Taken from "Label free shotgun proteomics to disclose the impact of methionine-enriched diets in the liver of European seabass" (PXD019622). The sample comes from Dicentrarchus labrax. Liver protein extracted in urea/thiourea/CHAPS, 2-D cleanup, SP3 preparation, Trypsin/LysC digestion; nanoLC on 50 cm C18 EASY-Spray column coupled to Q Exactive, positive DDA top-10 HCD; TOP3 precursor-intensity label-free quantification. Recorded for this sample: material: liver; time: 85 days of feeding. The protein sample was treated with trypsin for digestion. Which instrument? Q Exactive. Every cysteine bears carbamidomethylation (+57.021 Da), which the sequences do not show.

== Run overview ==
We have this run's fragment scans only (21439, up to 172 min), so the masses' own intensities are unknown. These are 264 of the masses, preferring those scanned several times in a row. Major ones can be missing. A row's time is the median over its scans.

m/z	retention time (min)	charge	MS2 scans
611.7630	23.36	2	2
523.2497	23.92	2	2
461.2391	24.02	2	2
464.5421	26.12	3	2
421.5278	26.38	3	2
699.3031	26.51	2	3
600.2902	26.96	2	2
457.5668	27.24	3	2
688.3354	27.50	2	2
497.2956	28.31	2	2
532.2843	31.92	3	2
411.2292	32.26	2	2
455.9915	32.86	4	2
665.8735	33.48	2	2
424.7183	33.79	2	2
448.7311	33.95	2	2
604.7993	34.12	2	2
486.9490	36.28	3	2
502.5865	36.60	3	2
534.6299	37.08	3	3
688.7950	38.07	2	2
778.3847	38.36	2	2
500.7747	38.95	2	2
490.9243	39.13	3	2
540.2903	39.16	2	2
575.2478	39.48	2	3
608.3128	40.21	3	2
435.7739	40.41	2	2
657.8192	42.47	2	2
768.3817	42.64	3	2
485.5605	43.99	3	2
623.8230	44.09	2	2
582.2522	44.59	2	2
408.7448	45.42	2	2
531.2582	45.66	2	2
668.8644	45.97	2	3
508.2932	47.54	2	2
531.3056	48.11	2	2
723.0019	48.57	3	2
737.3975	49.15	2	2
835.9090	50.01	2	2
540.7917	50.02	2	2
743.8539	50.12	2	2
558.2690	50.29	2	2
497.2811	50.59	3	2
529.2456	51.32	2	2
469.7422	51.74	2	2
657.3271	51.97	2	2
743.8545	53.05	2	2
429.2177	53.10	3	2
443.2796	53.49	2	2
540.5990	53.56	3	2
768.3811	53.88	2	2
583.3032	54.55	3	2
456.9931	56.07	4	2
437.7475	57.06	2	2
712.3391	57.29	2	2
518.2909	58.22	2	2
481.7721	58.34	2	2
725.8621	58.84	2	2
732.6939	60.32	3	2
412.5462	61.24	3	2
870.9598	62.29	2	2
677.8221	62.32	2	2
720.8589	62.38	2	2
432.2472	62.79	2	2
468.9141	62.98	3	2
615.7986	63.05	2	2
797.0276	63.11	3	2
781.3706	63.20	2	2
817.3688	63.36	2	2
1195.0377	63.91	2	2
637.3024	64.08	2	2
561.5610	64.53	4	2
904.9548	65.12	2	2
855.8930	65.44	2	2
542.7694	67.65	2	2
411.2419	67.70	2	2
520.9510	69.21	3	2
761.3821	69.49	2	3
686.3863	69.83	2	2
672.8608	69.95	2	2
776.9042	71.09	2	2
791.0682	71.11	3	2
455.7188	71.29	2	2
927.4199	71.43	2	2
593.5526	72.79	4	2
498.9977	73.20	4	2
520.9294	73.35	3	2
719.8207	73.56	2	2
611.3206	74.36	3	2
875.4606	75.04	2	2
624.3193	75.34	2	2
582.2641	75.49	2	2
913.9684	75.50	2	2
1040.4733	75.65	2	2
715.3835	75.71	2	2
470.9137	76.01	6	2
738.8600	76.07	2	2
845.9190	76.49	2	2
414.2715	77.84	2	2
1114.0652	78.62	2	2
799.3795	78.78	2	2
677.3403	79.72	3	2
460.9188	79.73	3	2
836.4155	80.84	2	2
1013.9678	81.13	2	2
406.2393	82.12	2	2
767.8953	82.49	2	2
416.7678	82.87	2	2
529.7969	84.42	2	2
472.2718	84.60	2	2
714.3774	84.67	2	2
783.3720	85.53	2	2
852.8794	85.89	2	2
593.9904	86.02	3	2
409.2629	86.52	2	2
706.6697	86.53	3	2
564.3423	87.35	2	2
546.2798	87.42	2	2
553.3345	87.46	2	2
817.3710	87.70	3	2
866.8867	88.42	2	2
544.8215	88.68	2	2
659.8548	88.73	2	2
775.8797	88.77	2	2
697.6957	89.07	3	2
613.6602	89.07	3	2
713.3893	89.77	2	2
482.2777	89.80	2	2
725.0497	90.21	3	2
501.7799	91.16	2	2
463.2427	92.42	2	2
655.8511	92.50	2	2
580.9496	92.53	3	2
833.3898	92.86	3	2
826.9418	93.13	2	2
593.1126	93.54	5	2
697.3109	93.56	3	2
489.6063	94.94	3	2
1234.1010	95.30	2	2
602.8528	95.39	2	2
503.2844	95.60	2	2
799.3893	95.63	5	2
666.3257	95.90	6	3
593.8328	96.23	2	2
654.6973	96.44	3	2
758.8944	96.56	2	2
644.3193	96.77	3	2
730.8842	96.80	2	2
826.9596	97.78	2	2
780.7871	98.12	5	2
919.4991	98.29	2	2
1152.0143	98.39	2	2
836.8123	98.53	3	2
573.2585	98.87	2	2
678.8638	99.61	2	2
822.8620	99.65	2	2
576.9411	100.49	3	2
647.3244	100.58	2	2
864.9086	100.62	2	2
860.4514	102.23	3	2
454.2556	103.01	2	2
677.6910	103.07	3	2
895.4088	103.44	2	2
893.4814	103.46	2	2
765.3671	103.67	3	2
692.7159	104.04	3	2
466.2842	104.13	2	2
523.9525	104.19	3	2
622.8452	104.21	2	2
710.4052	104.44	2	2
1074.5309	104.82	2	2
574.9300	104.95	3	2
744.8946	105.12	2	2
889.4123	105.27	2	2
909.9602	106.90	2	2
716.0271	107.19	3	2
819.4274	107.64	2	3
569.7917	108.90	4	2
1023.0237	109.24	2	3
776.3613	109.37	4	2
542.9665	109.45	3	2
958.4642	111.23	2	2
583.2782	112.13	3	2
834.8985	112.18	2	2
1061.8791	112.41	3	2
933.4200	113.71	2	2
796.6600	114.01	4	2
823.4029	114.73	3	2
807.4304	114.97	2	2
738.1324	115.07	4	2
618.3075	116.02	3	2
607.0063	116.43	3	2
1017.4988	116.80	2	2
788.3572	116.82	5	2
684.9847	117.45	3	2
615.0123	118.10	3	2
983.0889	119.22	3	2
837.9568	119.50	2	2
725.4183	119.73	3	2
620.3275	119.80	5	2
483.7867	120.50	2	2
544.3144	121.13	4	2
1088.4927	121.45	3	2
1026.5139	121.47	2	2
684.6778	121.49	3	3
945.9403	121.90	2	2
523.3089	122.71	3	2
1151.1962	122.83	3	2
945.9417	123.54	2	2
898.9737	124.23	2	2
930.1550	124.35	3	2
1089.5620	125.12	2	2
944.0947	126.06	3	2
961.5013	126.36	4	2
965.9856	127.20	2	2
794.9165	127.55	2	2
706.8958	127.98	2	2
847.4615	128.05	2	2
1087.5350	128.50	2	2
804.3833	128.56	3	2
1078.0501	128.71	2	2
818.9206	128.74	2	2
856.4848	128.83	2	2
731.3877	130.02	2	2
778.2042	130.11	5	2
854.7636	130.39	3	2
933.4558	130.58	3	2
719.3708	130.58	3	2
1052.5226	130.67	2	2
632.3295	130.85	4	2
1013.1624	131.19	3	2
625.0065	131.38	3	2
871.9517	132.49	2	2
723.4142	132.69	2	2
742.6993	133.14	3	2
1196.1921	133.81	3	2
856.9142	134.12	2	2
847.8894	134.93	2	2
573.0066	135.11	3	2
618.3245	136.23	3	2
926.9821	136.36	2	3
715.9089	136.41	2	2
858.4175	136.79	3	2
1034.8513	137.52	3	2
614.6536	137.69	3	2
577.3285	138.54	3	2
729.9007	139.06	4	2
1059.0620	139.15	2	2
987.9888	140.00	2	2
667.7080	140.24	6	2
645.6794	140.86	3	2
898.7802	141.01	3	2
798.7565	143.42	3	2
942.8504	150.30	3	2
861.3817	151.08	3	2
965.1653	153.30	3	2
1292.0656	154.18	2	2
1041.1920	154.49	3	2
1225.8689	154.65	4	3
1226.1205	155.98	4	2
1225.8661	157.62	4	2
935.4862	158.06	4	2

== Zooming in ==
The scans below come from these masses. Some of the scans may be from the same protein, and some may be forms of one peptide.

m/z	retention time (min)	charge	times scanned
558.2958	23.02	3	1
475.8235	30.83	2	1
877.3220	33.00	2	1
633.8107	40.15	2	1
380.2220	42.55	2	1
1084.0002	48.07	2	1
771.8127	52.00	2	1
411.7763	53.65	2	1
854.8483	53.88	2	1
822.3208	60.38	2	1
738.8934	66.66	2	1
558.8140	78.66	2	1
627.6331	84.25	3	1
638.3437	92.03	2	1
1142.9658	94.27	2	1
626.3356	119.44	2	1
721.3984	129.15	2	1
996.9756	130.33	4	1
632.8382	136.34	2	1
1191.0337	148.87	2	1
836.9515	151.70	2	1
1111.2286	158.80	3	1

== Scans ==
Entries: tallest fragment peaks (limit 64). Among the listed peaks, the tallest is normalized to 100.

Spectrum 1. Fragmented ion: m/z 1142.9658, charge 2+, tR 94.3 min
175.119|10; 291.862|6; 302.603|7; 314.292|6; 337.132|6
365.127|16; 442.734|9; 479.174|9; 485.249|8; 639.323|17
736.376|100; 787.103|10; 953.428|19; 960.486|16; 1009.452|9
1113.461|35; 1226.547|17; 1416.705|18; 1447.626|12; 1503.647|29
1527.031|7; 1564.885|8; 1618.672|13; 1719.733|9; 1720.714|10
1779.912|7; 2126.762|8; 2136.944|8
Candidate: FGCSNTDGGYLCGCPPGYFR
Probability: 99%
Identified fragments: 175.119 y1, 485.249 y3, 639.323 y5, 736.376 y6, 953.428 y8, 1113.461 y9, 1226.547 y10, 1503.647 y13, 1618.672 y14, 1719.733 y15, 365.127 b3, 337.132 a3

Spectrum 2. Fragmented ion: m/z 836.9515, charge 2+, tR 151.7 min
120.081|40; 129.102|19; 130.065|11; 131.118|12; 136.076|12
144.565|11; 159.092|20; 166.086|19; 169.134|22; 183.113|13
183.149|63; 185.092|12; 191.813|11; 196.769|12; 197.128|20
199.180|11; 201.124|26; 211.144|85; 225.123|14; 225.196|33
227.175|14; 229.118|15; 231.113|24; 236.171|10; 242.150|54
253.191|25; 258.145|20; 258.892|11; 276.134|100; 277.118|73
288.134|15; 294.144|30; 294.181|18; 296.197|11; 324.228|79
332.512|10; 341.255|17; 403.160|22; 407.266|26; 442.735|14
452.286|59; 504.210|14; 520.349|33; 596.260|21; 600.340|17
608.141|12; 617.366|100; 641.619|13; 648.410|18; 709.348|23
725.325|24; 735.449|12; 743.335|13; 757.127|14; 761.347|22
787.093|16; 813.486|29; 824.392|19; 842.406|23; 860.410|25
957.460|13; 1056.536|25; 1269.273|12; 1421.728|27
Candidate: VTTWDTGVPVPLLQF
Probability: 99%
Identified fragments: 166.086 y1, 294.144 y2, 617.366 y5, 813.486 y7, 201.124 b2, 761.347 b7, 860.410 b8, 957.460 b9, 1056.536 b10, 276.134 y2-H2O, 277.118 y2-NH3, 600.340 y5-NH3, 183.113 b2-H2O, 743.335 b7-H2O, 842.406 b8-H2O, 258.145 int TGV, 294.181 int PVP, 296.197 int VPV, 324.228 int PLL, 403.160 int TWD, 407.266 int PVPL, 452.286 int PLLQ, 504.210 int TTWD, 520.349 int PVPLL, 648.410 int PVPLLQ, 120.081 F immonium, 159.092 W immonium

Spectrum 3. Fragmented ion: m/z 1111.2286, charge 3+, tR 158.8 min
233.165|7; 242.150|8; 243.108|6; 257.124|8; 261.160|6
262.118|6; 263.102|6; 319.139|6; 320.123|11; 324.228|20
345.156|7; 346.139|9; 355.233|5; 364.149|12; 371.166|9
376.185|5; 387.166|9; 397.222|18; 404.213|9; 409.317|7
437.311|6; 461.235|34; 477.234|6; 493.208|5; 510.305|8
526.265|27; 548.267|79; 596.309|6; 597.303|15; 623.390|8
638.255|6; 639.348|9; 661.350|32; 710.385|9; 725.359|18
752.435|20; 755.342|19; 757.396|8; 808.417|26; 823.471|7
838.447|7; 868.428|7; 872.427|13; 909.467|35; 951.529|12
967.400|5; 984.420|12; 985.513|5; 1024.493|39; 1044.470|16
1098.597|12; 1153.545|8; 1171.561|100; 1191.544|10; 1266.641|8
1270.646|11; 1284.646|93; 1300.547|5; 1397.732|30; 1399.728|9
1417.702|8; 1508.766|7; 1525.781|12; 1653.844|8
Candidate: LLPIWEAQFGDFFNGAQIIFDTFISGGEAK
Probability: 99%
Identified fragments: 404.213 y4, 461.235 y5, 548.267 y6, 661.350 y7, 808.417 y8, 909.467 y9, 1024.493 y10, 1171.561 y11, 1284.646 y12, 1397.732 y13, 1525.781 y14, 1653.844 y16, 324.228 b3, 437.311 b4, 623.390 b5, 752.435 b6, 823.471 b7, 951.529 b8, 1098.597 b9, 1270.646 b11, 1417.702 b12, 1153.545 y11-H2O, 1266.641 y12-H2O, 1508.766 y14-NH3, 409.317 a4, 233.165 int IF-CO, 242.150 int QI, 243.108 int NGA, 257.124 int GAQ, 261.160 int IF, 262.118 int FN, 263.102 int DF, 319.139 int FNG, 320.123 int FGD, 346.139 int FDT-H2O, 355.233 int QII, 364.149 int FDT, 371.166 int NGAQ, 376.185 int IFD, 387.166 int WEA, 397.222 int PIW, 477.234 int IFDT, 510.305 int LPIW, 526.265 int PIWE, 597.303 int PIWEA, 725.359 int PIWEAQ

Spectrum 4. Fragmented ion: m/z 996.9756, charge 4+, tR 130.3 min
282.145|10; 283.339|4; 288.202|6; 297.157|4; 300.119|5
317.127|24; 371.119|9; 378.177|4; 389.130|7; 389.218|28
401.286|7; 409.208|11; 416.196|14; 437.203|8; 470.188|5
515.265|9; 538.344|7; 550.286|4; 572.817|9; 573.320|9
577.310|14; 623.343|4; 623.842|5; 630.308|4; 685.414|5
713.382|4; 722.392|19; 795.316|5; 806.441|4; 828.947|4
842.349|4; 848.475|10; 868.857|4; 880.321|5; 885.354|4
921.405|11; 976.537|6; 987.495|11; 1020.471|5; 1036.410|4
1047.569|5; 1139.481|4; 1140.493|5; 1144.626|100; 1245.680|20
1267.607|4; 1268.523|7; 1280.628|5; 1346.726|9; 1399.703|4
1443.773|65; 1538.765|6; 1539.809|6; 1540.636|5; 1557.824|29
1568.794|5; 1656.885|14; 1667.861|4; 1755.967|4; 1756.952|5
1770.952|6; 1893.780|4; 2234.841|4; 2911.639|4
Candidate: FLQMCDSKEEGVDGDTVNMAVVNPTTPAQYFHLLR via the M+2 peak
Probability: 65%
Lower-ranked matches: FLQMCDSKEEGVDGDTVN[Deamidated]MAVVNPTTPAQYFHLLR via the M+1 peak (35%)
Identified fragments for the leading candidate: 288.202 y2, 401.286 y3, 538.344 y4, 685.414 y5, 848.475 y6, 976.537 y7, 1047.569 y8, 1144.626 y9, 572.817 y9^2+, 1245.680 y10, 623.343 y10^2+, 1346.726 y11, 1443.773 y12, 722.392 y12^2+, 1557.824 y13, 1656.885 y14, 828.947 y14^2+, 1755.967 y15, 389.218 b3, 795.316 b6, 1139.481 b9, 1268.523 b10, 713.382 y12-H2O^2+, 1539.809 y13-H2O, 1893.780 b17-H2O, 297.157 int PAQ, 317.127 int NMA, 389.130 int DGDT, 416.196 int VNMA, 573.320 y9^2+ 13C, 623.842 y10^2+ 13C, 1140.493 b9 13C

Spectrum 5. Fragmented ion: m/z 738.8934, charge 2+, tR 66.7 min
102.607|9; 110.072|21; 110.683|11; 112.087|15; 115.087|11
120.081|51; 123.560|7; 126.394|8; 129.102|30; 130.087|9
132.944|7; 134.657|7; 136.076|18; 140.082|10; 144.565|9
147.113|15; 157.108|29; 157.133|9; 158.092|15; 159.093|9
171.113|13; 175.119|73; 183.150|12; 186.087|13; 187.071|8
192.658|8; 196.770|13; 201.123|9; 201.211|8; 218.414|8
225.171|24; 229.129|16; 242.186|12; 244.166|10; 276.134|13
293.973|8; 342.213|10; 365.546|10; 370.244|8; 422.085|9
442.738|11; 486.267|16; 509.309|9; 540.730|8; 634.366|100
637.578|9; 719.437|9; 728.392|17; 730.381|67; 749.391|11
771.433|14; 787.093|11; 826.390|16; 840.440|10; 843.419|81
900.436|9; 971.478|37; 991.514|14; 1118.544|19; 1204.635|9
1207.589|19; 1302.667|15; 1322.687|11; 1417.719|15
Candidate: RISEIEDGAFLAR
Probability: 99%
Identified fragments: 175.119 y1, 634.366 y6, 749.391 y7, 991.514 y9, 1207.589 y11, 486.267 b4, 728.392 b6, 843.419 b7, 900.436 b8, 971.478 b9, 1118.544 b10, 1302.667 b12, 157.108 y1-H2O, 158.092 y1-NH3, 229.129 y2-NH3, 342.213 y3-NH3, 826.390 b7-NH3, 730.381 precursor-NH3^2+, 201.123 int IS, 276.134 int GAF, 112.087 R-NH3 immonium, 120.081 F immonium

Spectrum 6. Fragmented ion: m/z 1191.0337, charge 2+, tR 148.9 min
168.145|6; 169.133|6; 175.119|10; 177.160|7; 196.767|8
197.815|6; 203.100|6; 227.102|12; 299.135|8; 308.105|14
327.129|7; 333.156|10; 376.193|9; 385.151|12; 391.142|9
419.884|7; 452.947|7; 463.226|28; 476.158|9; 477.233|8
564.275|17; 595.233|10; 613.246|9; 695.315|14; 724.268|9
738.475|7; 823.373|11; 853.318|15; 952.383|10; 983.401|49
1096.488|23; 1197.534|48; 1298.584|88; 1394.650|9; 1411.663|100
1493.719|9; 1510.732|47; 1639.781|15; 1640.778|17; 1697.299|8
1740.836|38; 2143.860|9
Candidate: EGFCFTEVLTTLCQMTSSNR
Probability: 99%
Identified fragments: 175.119 y1, 376.193 y3, 463.226 y4, 564.275 y5, 695.315 y6, 823.373 y7, 983.401 y8, 1096.488 y9, 1197.534 y10, 1298.584 y11, 1411.663 y12, 1510.732 y13, 1639.781 y14, 1740.836 y15, 1394.650 y12-NH3, 1493.719 y13-NH3, 476.158 b4-H2O, 724.268 b6-H2O, 853.318 b7-H2O, 952.383 b8-H2O, 203.100 int TT, 308.105 int FC, 477.233 int FTEV, 1640.778 y14 13C

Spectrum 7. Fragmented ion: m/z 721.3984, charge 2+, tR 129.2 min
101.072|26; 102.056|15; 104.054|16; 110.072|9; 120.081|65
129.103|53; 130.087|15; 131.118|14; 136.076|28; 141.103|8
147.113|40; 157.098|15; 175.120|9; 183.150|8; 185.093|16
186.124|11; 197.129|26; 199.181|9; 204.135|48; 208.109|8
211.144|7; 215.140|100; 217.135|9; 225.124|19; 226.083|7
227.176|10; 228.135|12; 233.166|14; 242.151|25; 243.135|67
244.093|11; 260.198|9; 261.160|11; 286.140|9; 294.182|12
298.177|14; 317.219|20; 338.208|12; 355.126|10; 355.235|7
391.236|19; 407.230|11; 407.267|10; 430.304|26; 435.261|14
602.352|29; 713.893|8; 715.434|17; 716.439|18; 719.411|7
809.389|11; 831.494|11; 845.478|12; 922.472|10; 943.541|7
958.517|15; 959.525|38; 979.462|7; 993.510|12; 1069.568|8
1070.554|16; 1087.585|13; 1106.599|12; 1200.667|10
Candidate: ELLQNELGDLLGK
Probability: 99%
Identified fragments: 147.113 y1, 204.135 y2, 317.219 y3, 430.304 y4, 602.352 y6, 715.434 y7, 958.517 y9, 243.135 b2, 129.103 y1-H2O, 130.087 y1-NH3, 186.124 y2-H2O, 225.124 b2-H2O, 338.208 b3-H2O, 102.056 a1, 215.140 a2, 286.140 int LGD, 355.235 int LLQ, 101.072 Q immonium

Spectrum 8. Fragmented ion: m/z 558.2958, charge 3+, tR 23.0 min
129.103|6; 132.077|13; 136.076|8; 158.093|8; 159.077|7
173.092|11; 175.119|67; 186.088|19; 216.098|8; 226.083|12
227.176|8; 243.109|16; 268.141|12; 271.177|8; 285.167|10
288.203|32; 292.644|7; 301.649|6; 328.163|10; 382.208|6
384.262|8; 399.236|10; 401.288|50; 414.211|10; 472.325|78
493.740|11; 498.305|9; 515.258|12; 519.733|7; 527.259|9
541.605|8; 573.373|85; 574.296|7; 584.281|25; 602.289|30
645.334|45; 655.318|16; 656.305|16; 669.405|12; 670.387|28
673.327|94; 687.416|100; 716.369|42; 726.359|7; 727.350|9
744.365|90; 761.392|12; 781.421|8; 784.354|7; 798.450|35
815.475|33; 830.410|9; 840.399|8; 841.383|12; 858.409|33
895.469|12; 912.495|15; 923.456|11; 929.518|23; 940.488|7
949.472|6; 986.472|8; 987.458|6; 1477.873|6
Candidate: QRETSAANQNTALIR
Probability: 99%
Identified fragments: 175.119 y1, 288.203 y2, 401.288 y3, 472.325 y4, 573.373 y5, 687.416 y6, 815.475 y7, 929.518 y8, 285.167 b2, 414.211 b3, 515.258 b4, 602.289 b5, 301.649 b5^2+, 673.327 b6, 744.365 b7, 858.409 b8, 986.472 b9, 493.740 b9^2+, 158.093 y1-NH3, 271.177 y2-NH3, 384.262 y3-NH3, 669.405 y6-H2O, 670.387 y6-NH3, 798.450 y7-NH3, 399.236 y7-H2O^2+, 912.495 y8-NH3, 268.141 b2-NH3, 584.281 b5-H2O, 292.644 b5-H2O^2+, 655.318 b6-H2O, 656.305 b6-NH3, 328.163 b6-H2O^2+, 726.359 b7-H2O, 840.399 b8-H2O, 841.383 b8-NH3, 574.296 a5, 645.334 a6, 716.369 a7, 830.410 a8, 159.077 int SA, 173.092 int TA, 186.088 int AN, 216.098 int NT, 227.176 int LI, 243.109 int NQ

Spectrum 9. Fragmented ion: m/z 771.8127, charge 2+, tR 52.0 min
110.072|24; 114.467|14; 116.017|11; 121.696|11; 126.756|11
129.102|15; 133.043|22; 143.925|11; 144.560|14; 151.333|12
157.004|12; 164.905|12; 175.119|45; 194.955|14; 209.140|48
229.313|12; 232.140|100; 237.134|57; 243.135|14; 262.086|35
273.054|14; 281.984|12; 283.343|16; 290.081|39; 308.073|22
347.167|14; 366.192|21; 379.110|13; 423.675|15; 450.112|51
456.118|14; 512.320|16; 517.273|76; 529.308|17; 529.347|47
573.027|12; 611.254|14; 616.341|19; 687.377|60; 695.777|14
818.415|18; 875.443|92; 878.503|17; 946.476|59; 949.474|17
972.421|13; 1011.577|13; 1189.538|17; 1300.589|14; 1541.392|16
Candidate: CECM[Oxidation]AGMAVGLDGR
Probability: 99%
Identified fragments: 175.119 y1, 232.140 y2, 347.167 y3, 517.273 y5, 616.341 y6, 687.377 y7, 818.415 y8, 875.443 y9, 946.476 y10, 290.081 b2, 450.112 b3, 1189.538 y12-CH4SO, 133.043 a1, 262.086 a2, 308.073 int CM[Oxidation], 379.110 int CM[Oxidation]A

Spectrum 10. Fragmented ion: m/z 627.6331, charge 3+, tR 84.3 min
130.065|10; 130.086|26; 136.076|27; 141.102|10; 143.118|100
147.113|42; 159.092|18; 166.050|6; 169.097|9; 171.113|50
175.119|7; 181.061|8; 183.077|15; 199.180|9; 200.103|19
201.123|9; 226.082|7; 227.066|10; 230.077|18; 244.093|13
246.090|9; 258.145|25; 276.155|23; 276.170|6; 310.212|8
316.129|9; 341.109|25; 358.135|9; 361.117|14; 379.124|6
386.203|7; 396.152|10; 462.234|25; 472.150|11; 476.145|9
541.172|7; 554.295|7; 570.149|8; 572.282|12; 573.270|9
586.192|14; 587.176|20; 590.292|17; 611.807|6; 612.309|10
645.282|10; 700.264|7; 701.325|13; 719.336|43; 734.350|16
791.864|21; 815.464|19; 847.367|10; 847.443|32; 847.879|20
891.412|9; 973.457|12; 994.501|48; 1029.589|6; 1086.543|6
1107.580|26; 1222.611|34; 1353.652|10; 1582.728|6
Candidate: VAQDNMDLFKEQWEK
Probability: 99%
Identified fragments: 147.113 y1, 276.155 y2, 462.234 y3, 590.292 y4, 719.336 y5, 994.501 y7, 1107.580 y8, 554.295 y8^2+, 1222.611 y9, 611.807 y9^2+, 1353.652 y10, 734.350 y11^2+, 1582.728 y12, 791.864 y12^2+, 891.412 y14^2+, 171.113 b2, 130.086 y1-NH3, 258.145 y2-H2O, 572.282 y4-H2O, 573.270 y4-NH3, 701.325 y5-H2O, 143.118 a2, 200.103 int AQ, 230.077 int DN, 244.093 int QD, 246.090 int NM, 276.170 int FK, 316.129 int WE, 358.135 int QDN, 361.117 int DNM, 386.203 int KEQ, 476.145 int DNMD, 159.092 W immonium

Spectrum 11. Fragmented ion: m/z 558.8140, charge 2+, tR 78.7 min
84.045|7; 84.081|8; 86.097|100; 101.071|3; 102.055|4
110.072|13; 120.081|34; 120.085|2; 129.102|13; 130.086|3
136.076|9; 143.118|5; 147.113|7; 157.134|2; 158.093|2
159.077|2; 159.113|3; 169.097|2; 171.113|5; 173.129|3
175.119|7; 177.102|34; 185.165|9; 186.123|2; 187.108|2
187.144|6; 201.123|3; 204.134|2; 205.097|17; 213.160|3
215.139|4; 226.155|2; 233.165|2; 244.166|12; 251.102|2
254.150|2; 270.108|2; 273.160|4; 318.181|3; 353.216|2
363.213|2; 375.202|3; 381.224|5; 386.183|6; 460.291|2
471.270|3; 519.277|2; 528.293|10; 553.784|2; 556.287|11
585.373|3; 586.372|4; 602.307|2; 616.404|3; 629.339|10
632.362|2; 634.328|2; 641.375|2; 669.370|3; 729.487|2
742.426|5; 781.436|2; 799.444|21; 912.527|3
Candidate: GFLGLTFHPK
Probability: 99%
Identified fragments: 147.113 y1, 244.166 y2, 381.224 y3, 528.293 y4, 629.339 y5, 742.426 y6, 799.444 y7, 912.527 y8, 205.097 b2, 318.181 b3, 375.202 b4, 129.102 y1-H2O, 130.086 y1-NH3, 226.155 y2-H2O, 363.213 y3-H2O, 781.436 y7-H2O, 177.102 a2, 143.118 int LG-CO, 171.113 int LG, 187.144 int LT-CO, 215.139 int LT, 386.183 int TFH, 84.081 K-NH3 immonium, 86.097 L/I immonium, 110.072 H immonium, 120.081 F immonium

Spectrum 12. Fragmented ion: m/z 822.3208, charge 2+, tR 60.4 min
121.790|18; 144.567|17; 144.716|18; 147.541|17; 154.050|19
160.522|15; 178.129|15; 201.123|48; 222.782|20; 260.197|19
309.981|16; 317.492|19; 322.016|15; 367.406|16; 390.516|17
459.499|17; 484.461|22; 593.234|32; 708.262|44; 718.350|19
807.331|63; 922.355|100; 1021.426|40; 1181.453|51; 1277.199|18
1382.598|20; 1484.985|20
Candidate: DLSM[Oxidation]CVDVDECER
Probability: 99%
Identified fragments: 593.234 y4, 708.262 y5, 807.331 y6, 922.355 y7, 1021.426 y8, 1181.453 y9, 201.123 a2

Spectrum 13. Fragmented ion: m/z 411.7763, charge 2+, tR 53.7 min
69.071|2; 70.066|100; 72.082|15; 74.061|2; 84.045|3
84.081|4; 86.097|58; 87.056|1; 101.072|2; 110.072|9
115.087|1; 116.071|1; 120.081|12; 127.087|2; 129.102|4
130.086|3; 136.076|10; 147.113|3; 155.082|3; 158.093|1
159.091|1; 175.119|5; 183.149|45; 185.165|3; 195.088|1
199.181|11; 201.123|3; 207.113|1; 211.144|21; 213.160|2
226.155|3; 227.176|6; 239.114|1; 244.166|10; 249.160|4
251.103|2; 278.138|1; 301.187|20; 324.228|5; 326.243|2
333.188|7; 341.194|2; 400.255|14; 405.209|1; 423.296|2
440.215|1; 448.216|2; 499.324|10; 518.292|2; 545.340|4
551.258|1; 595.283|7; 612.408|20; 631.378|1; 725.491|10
Candidate: PLIVVGPK
Probability: 99%
Identified fragments: 147.113 y1, 244.166 y2, 301.187 y3, 400.255 y4, 499.324 y5, 612.408 y6, 725.491 y7, 211.144 b2, 324.228 b3, 423.296 b4, 129.102 y1-H2O, 130.086 y1-NH3, 226.155 y2-H2O, 183.149 a2, 127.087 int GP-CO, 155.082 int GP, 185.165 int IV-CO, 199.181 int LI-CO, 213.160 int IV, 227.176 int LI, 326.243 int LIV, 70.066 P immonium, 72.082 V immonium, 84.081 K-NH3 immonium, 86.097 L/I immonium

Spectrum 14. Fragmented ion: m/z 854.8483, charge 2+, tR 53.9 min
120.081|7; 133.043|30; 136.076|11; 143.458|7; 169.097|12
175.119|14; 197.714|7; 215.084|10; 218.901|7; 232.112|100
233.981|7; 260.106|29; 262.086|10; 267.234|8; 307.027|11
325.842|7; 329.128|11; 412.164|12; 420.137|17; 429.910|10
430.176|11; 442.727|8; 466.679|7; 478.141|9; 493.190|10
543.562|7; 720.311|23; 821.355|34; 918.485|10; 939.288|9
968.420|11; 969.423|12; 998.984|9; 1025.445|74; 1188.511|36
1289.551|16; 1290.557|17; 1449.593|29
Candidate: CVCTYGFTGAQCER
Probability: 99%
Identified fragments: 175.119 y1, 720.311 y6, 821.355 y7, 968.420 y8, 1025.445 y9, 1188.511 y10, 1289.551 y11, 1449.593 y12, 260.106 b2, 420.137 b3, 133.043 a1, 232.112 a2, 262.086 int CT, 120.081 F immonium, 136.076 Y immonium, 969.423 y8 13C, 1290.557 y11 13C

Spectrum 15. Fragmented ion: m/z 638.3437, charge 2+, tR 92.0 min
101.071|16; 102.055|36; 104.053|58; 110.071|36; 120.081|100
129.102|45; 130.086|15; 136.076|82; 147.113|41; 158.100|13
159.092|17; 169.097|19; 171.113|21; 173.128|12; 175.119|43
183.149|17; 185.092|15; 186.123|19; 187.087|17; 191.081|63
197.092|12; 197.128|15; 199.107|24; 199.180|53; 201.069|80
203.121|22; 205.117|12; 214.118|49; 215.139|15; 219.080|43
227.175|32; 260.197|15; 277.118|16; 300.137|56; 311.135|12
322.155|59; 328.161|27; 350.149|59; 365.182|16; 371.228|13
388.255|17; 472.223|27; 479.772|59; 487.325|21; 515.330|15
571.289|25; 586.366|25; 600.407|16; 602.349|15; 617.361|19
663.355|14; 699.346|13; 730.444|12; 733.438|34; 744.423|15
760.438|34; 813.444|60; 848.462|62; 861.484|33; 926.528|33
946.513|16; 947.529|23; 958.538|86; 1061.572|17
Candidate: MSVPTCLVQLK
Probability: 99%
Identified fragments: 147.113 y1, 260.197 y2, 388.255 y3, 487.325 y4, 600.407 y5, 760.438 y6, 861.484 y7, 958.538 y8, 479.772 y8^2+, 219.080 b2, 129.102 y1-H2O, 130.086 y1-NH3, 371.228 y3-NH3, 201.069 b2-H2O, 300.137 b3-H2O, 472.223 int PTCL, 571.289 int PTCLV, 699.346 int PTCLVQ, 101.071 Q immonium, 104.053 M immonium

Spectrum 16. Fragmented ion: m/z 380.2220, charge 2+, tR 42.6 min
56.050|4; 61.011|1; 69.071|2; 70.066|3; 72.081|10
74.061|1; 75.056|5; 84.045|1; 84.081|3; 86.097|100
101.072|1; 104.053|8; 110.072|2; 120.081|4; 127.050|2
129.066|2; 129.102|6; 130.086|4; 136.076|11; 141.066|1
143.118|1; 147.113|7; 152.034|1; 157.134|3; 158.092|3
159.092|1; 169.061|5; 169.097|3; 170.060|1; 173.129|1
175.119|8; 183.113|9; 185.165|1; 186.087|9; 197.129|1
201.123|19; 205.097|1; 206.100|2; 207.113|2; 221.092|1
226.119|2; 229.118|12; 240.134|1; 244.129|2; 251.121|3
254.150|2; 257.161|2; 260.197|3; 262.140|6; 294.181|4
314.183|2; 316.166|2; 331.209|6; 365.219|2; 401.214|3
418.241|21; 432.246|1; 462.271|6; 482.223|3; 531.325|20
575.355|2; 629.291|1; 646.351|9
Candidate: LDISGVR
Probability: 99%
Identified fragments: 175.119 y1, 331.209 y3, 418.241 y4, 531.325 y5, 646.351 y6, 229.118 b2, 158.092 y1-NH3, 257.161 y2-NH3, 314.183 y3-NH3, 401.214 y4-NH3, 201.123 a2, 226.119 int SGV-H2O, 244.129 int SGV, 72.081 V immonium, 86.097 L/I immonium

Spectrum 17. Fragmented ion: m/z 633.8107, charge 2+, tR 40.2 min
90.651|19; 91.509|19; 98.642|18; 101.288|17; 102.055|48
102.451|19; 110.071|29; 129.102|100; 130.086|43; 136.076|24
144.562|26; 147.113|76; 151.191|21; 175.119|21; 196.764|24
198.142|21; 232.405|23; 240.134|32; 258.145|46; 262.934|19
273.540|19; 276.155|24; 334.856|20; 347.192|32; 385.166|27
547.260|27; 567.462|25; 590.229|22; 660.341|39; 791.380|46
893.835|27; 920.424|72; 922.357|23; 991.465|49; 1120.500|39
Candidate: RNFELMEAEK
Probability: 99%
Identified fragments: 147.113 y1, 276.155 y2, 347.192 y3, 547.260 b4, 660.341 b5, 791.380 b6, 920.424 b7, 991.465 b8, 1120.500 b9, 129.102 y1-H2O, 130.086 y1-NH3, 258.145 y2-H2O, 102.055 E immonium

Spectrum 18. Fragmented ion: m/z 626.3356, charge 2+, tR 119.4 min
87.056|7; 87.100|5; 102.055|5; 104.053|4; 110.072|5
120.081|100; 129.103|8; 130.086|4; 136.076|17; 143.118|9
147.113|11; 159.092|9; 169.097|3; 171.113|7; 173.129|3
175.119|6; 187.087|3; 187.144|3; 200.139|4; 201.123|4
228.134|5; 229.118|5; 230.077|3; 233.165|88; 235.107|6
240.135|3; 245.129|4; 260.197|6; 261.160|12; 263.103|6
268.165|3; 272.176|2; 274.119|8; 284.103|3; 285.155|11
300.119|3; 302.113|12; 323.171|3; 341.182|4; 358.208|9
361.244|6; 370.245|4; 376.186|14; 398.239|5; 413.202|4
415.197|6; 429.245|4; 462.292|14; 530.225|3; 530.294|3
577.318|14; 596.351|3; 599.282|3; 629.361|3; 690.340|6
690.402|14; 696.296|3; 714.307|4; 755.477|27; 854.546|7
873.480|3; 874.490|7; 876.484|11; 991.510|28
Candidate: FIDWIDTTIK
Probability: 99%
Identified fragments: 147.113 y1, 260.197 y2, 361.244 y3, 462.292 y4, 577.318 y5, 690.402 y6, 876.484 y7, 991.510 y8, 261.160 b2, 376.186 b3, 129.103 y1-H2O, 130.086 y1-NH3, 233.165 a2, 201.123 int ID-CO, 229.118 int ID, 274.119 int DW-CO, 302.113 int DW, 415.197 int IDW, 530.225 int DWID, 120.081 F immonium, 159.092 W immonium
Probably mixed in: VASTVASLTGLPFVTAPNK [z=3] - 171.113 b2, 358.208 y3, 429.245 y4, 530.294 y5, 629.361 y6, 873.480 y8

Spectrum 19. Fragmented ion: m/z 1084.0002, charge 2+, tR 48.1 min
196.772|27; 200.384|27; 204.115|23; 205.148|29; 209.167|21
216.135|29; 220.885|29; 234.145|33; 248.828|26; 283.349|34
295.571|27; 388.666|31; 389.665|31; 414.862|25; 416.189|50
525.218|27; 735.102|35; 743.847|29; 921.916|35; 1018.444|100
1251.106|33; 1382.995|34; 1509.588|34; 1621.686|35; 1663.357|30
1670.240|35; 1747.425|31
Candidate: SRGDASESLDCSNEIGVGVSK
Probability: 60%
Identified fragments: 234.145 y2, 416.189 b4, 1018.444 b10, 1621.686 b15, 216.135 y2-H2O

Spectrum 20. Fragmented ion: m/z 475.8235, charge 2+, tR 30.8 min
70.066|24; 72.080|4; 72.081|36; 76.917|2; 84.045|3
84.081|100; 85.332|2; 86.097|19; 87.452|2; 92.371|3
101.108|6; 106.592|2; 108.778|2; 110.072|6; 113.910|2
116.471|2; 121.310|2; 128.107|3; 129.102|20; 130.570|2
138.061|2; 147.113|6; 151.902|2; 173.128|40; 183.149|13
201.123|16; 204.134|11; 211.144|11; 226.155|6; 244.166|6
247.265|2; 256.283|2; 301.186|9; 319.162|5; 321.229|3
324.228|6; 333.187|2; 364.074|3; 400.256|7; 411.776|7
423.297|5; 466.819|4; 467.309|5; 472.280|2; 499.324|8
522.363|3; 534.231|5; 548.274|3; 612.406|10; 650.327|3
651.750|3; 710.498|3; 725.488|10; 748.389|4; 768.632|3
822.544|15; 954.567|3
Compared with scan 13, the neutral mass is about 128.09 Da heavier. Recurring here: scan 13's y1, y2, y3, y4, y5, y6 and y7.
Candidate: KPLIVVGPK
Probability: 99%
Identified fragments: 147.113 y1, 244.166 y2, 301.186 y3, 400.256 y4, 499.324 y5, 612.406 y6, 725.488 y7, 822.544 y8, 411.776 y8^2+, 226.155 b2, 129.102 y1-H2O, 321.229 b3-H2O, 101.108 a1, 466.819 precursor-H2O^2+, 467.309 precursor-NH3^2+, 324.228 int PLI, 423.297 int PLIV, 522.363 int PLIVV, 70.066 P immonium, 72.081 V immonium, 84.081 K-NH3 immonium, 86.097 L/I immonium

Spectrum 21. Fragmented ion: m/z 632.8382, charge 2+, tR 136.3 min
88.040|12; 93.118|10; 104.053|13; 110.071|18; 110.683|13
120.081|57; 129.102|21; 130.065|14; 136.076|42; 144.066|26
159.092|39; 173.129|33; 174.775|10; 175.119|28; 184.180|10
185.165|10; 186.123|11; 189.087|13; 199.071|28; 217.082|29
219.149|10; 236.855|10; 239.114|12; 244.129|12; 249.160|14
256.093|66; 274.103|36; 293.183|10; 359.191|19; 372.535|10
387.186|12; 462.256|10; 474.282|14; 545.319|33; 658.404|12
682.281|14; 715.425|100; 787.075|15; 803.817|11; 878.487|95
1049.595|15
Candidate: DTGLYGLALWR
Probability: 99%
Identified fragments: 175.119 y1, 474.282 y3, 545.319 y4, 658.404 y5, 715.425 y6, 878.487 y7, 217.082 b2, 274.103 b3, 387.186 b4, 199.071 b2-H2O, 256.093 b3-H2O, 88.040 a1, 189.087 a2, 359.191 a4, 136.076 Y immonium, 159.092 W immonium

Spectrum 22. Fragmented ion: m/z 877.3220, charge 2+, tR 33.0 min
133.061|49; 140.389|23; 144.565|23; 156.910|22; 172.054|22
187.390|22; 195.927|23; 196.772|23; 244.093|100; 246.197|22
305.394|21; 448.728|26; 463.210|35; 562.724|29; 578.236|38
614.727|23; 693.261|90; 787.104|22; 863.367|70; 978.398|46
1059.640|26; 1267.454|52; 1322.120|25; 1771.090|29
Candidate: DQNECEDGIDDCAGR
Probability: 99%
Identified fragments: 463.210 y4, 578.236 y5, 693.261 y6, 863.367 y8, 978.398 y9, 1267.454 y11, 244.093 b2

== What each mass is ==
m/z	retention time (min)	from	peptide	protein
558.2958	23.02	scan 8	QRETSAANQNTALIR	2-oxoadipate dehydrogenase complex component E1 (A0A8C4IHJ2)
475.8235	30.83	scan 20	KPLIVVGPK	2-oxoadipate dehydrogenase complex component E1 (A0A8C4IHJ2)
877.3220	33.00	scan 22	DQNECEDGIDDCAGR	fbn1
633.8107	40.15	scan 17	RNFELMEAEK	erlin1
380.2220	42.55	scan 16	LDISGVR	fbn1
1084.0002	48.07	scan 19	SRGDASESLDCSNEIGVGVSK (uncertain)	fbn1, if the peptide is right
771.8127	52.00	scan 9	CECM[Oxidation]AGMAVGLDGR	fbn1
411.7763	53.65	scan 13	PLIVVGPK	2-oxoadipate dehydrogenase complex component E1 (A0A8C4IHJ2)
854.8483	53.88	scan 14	CVCTYGFTGAQCER	fbn1
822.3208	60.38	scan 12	DLSM[Oxidation]CVDVDECER	fbn1
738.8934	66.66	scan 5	RISEIEDGAFLAR	erlin1
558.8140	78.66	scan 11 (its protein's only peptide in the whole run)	GFLGLTFHPK	HHIP like 1 (A0A8C4NQG5) (rests on one peptide)
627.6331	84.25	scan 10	VAQDNMDLFKEQWEK	Catenin alpha-1 (A0A8C4HTJ5)
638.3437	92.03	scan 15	MSVPTCLVQLK	commd9
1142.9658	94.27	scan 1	FGCSNTDGGYLCGCPPGYFR	fbn1
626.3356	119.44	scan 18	FIDWIDTTIK	plg
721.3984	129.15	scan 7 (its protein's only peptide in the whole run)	ELLQNELGDLLGK	Protein S100 (A0A8C4FEB0) (rests on one peptide)
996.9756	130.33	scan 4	FLQMCDSKEEGVDGDTVNMAVVNPTTPAQYFHLLR via the M+2 peak (uncertain)	2-oxoadipate dehydrogenase complex component E1 (A0A8C4IHJ2)
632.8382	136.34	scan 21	DTGLYGLALWR	fam234a
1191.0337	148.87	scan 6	EGFCFTEVLTTLCQMTSSNR	fbn1
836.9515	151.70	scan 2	VTTWDTGVPVPLLQF	2-oxoadipate dehydrogenase complex component E1 (A0A8C4IHJ2)
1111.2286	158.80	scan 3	LLPIWEAQFGDFFNGAQIIFDTFISGGEAK	2-oxoadipate dehydrogenase complex component E1 (A0A8C4IHJ2)

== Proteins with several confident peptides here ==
- Scans 1, 6, 9, 12, 14, 16 and 22: 7 peptides of Fibrillin-1 (fbn1, A0A8P4KN02). These scans cover residues 175-188, 675-688, 1924-1936, 2196-2202, 2286-2300, 2375-2394 and 2700-2719 of its 2914 residues. Scan 19 may belong here too.
- Scans 2, 3, 4, 8, 13 and 20: 6 peptides of 2-oxoadipate dehydrogenase complex component E1 (A0A8C4IHJ2). These scans cover residues 526-540, 664-693, 723-757, 766-774 and 826-840 of its 925 residues.
- Scans 5 and 17: 2 peptides of Erlin-1 (erlin1, A0A8C4DJ37). These scans cover residues 183-192 and 243-255 of its 406 residues.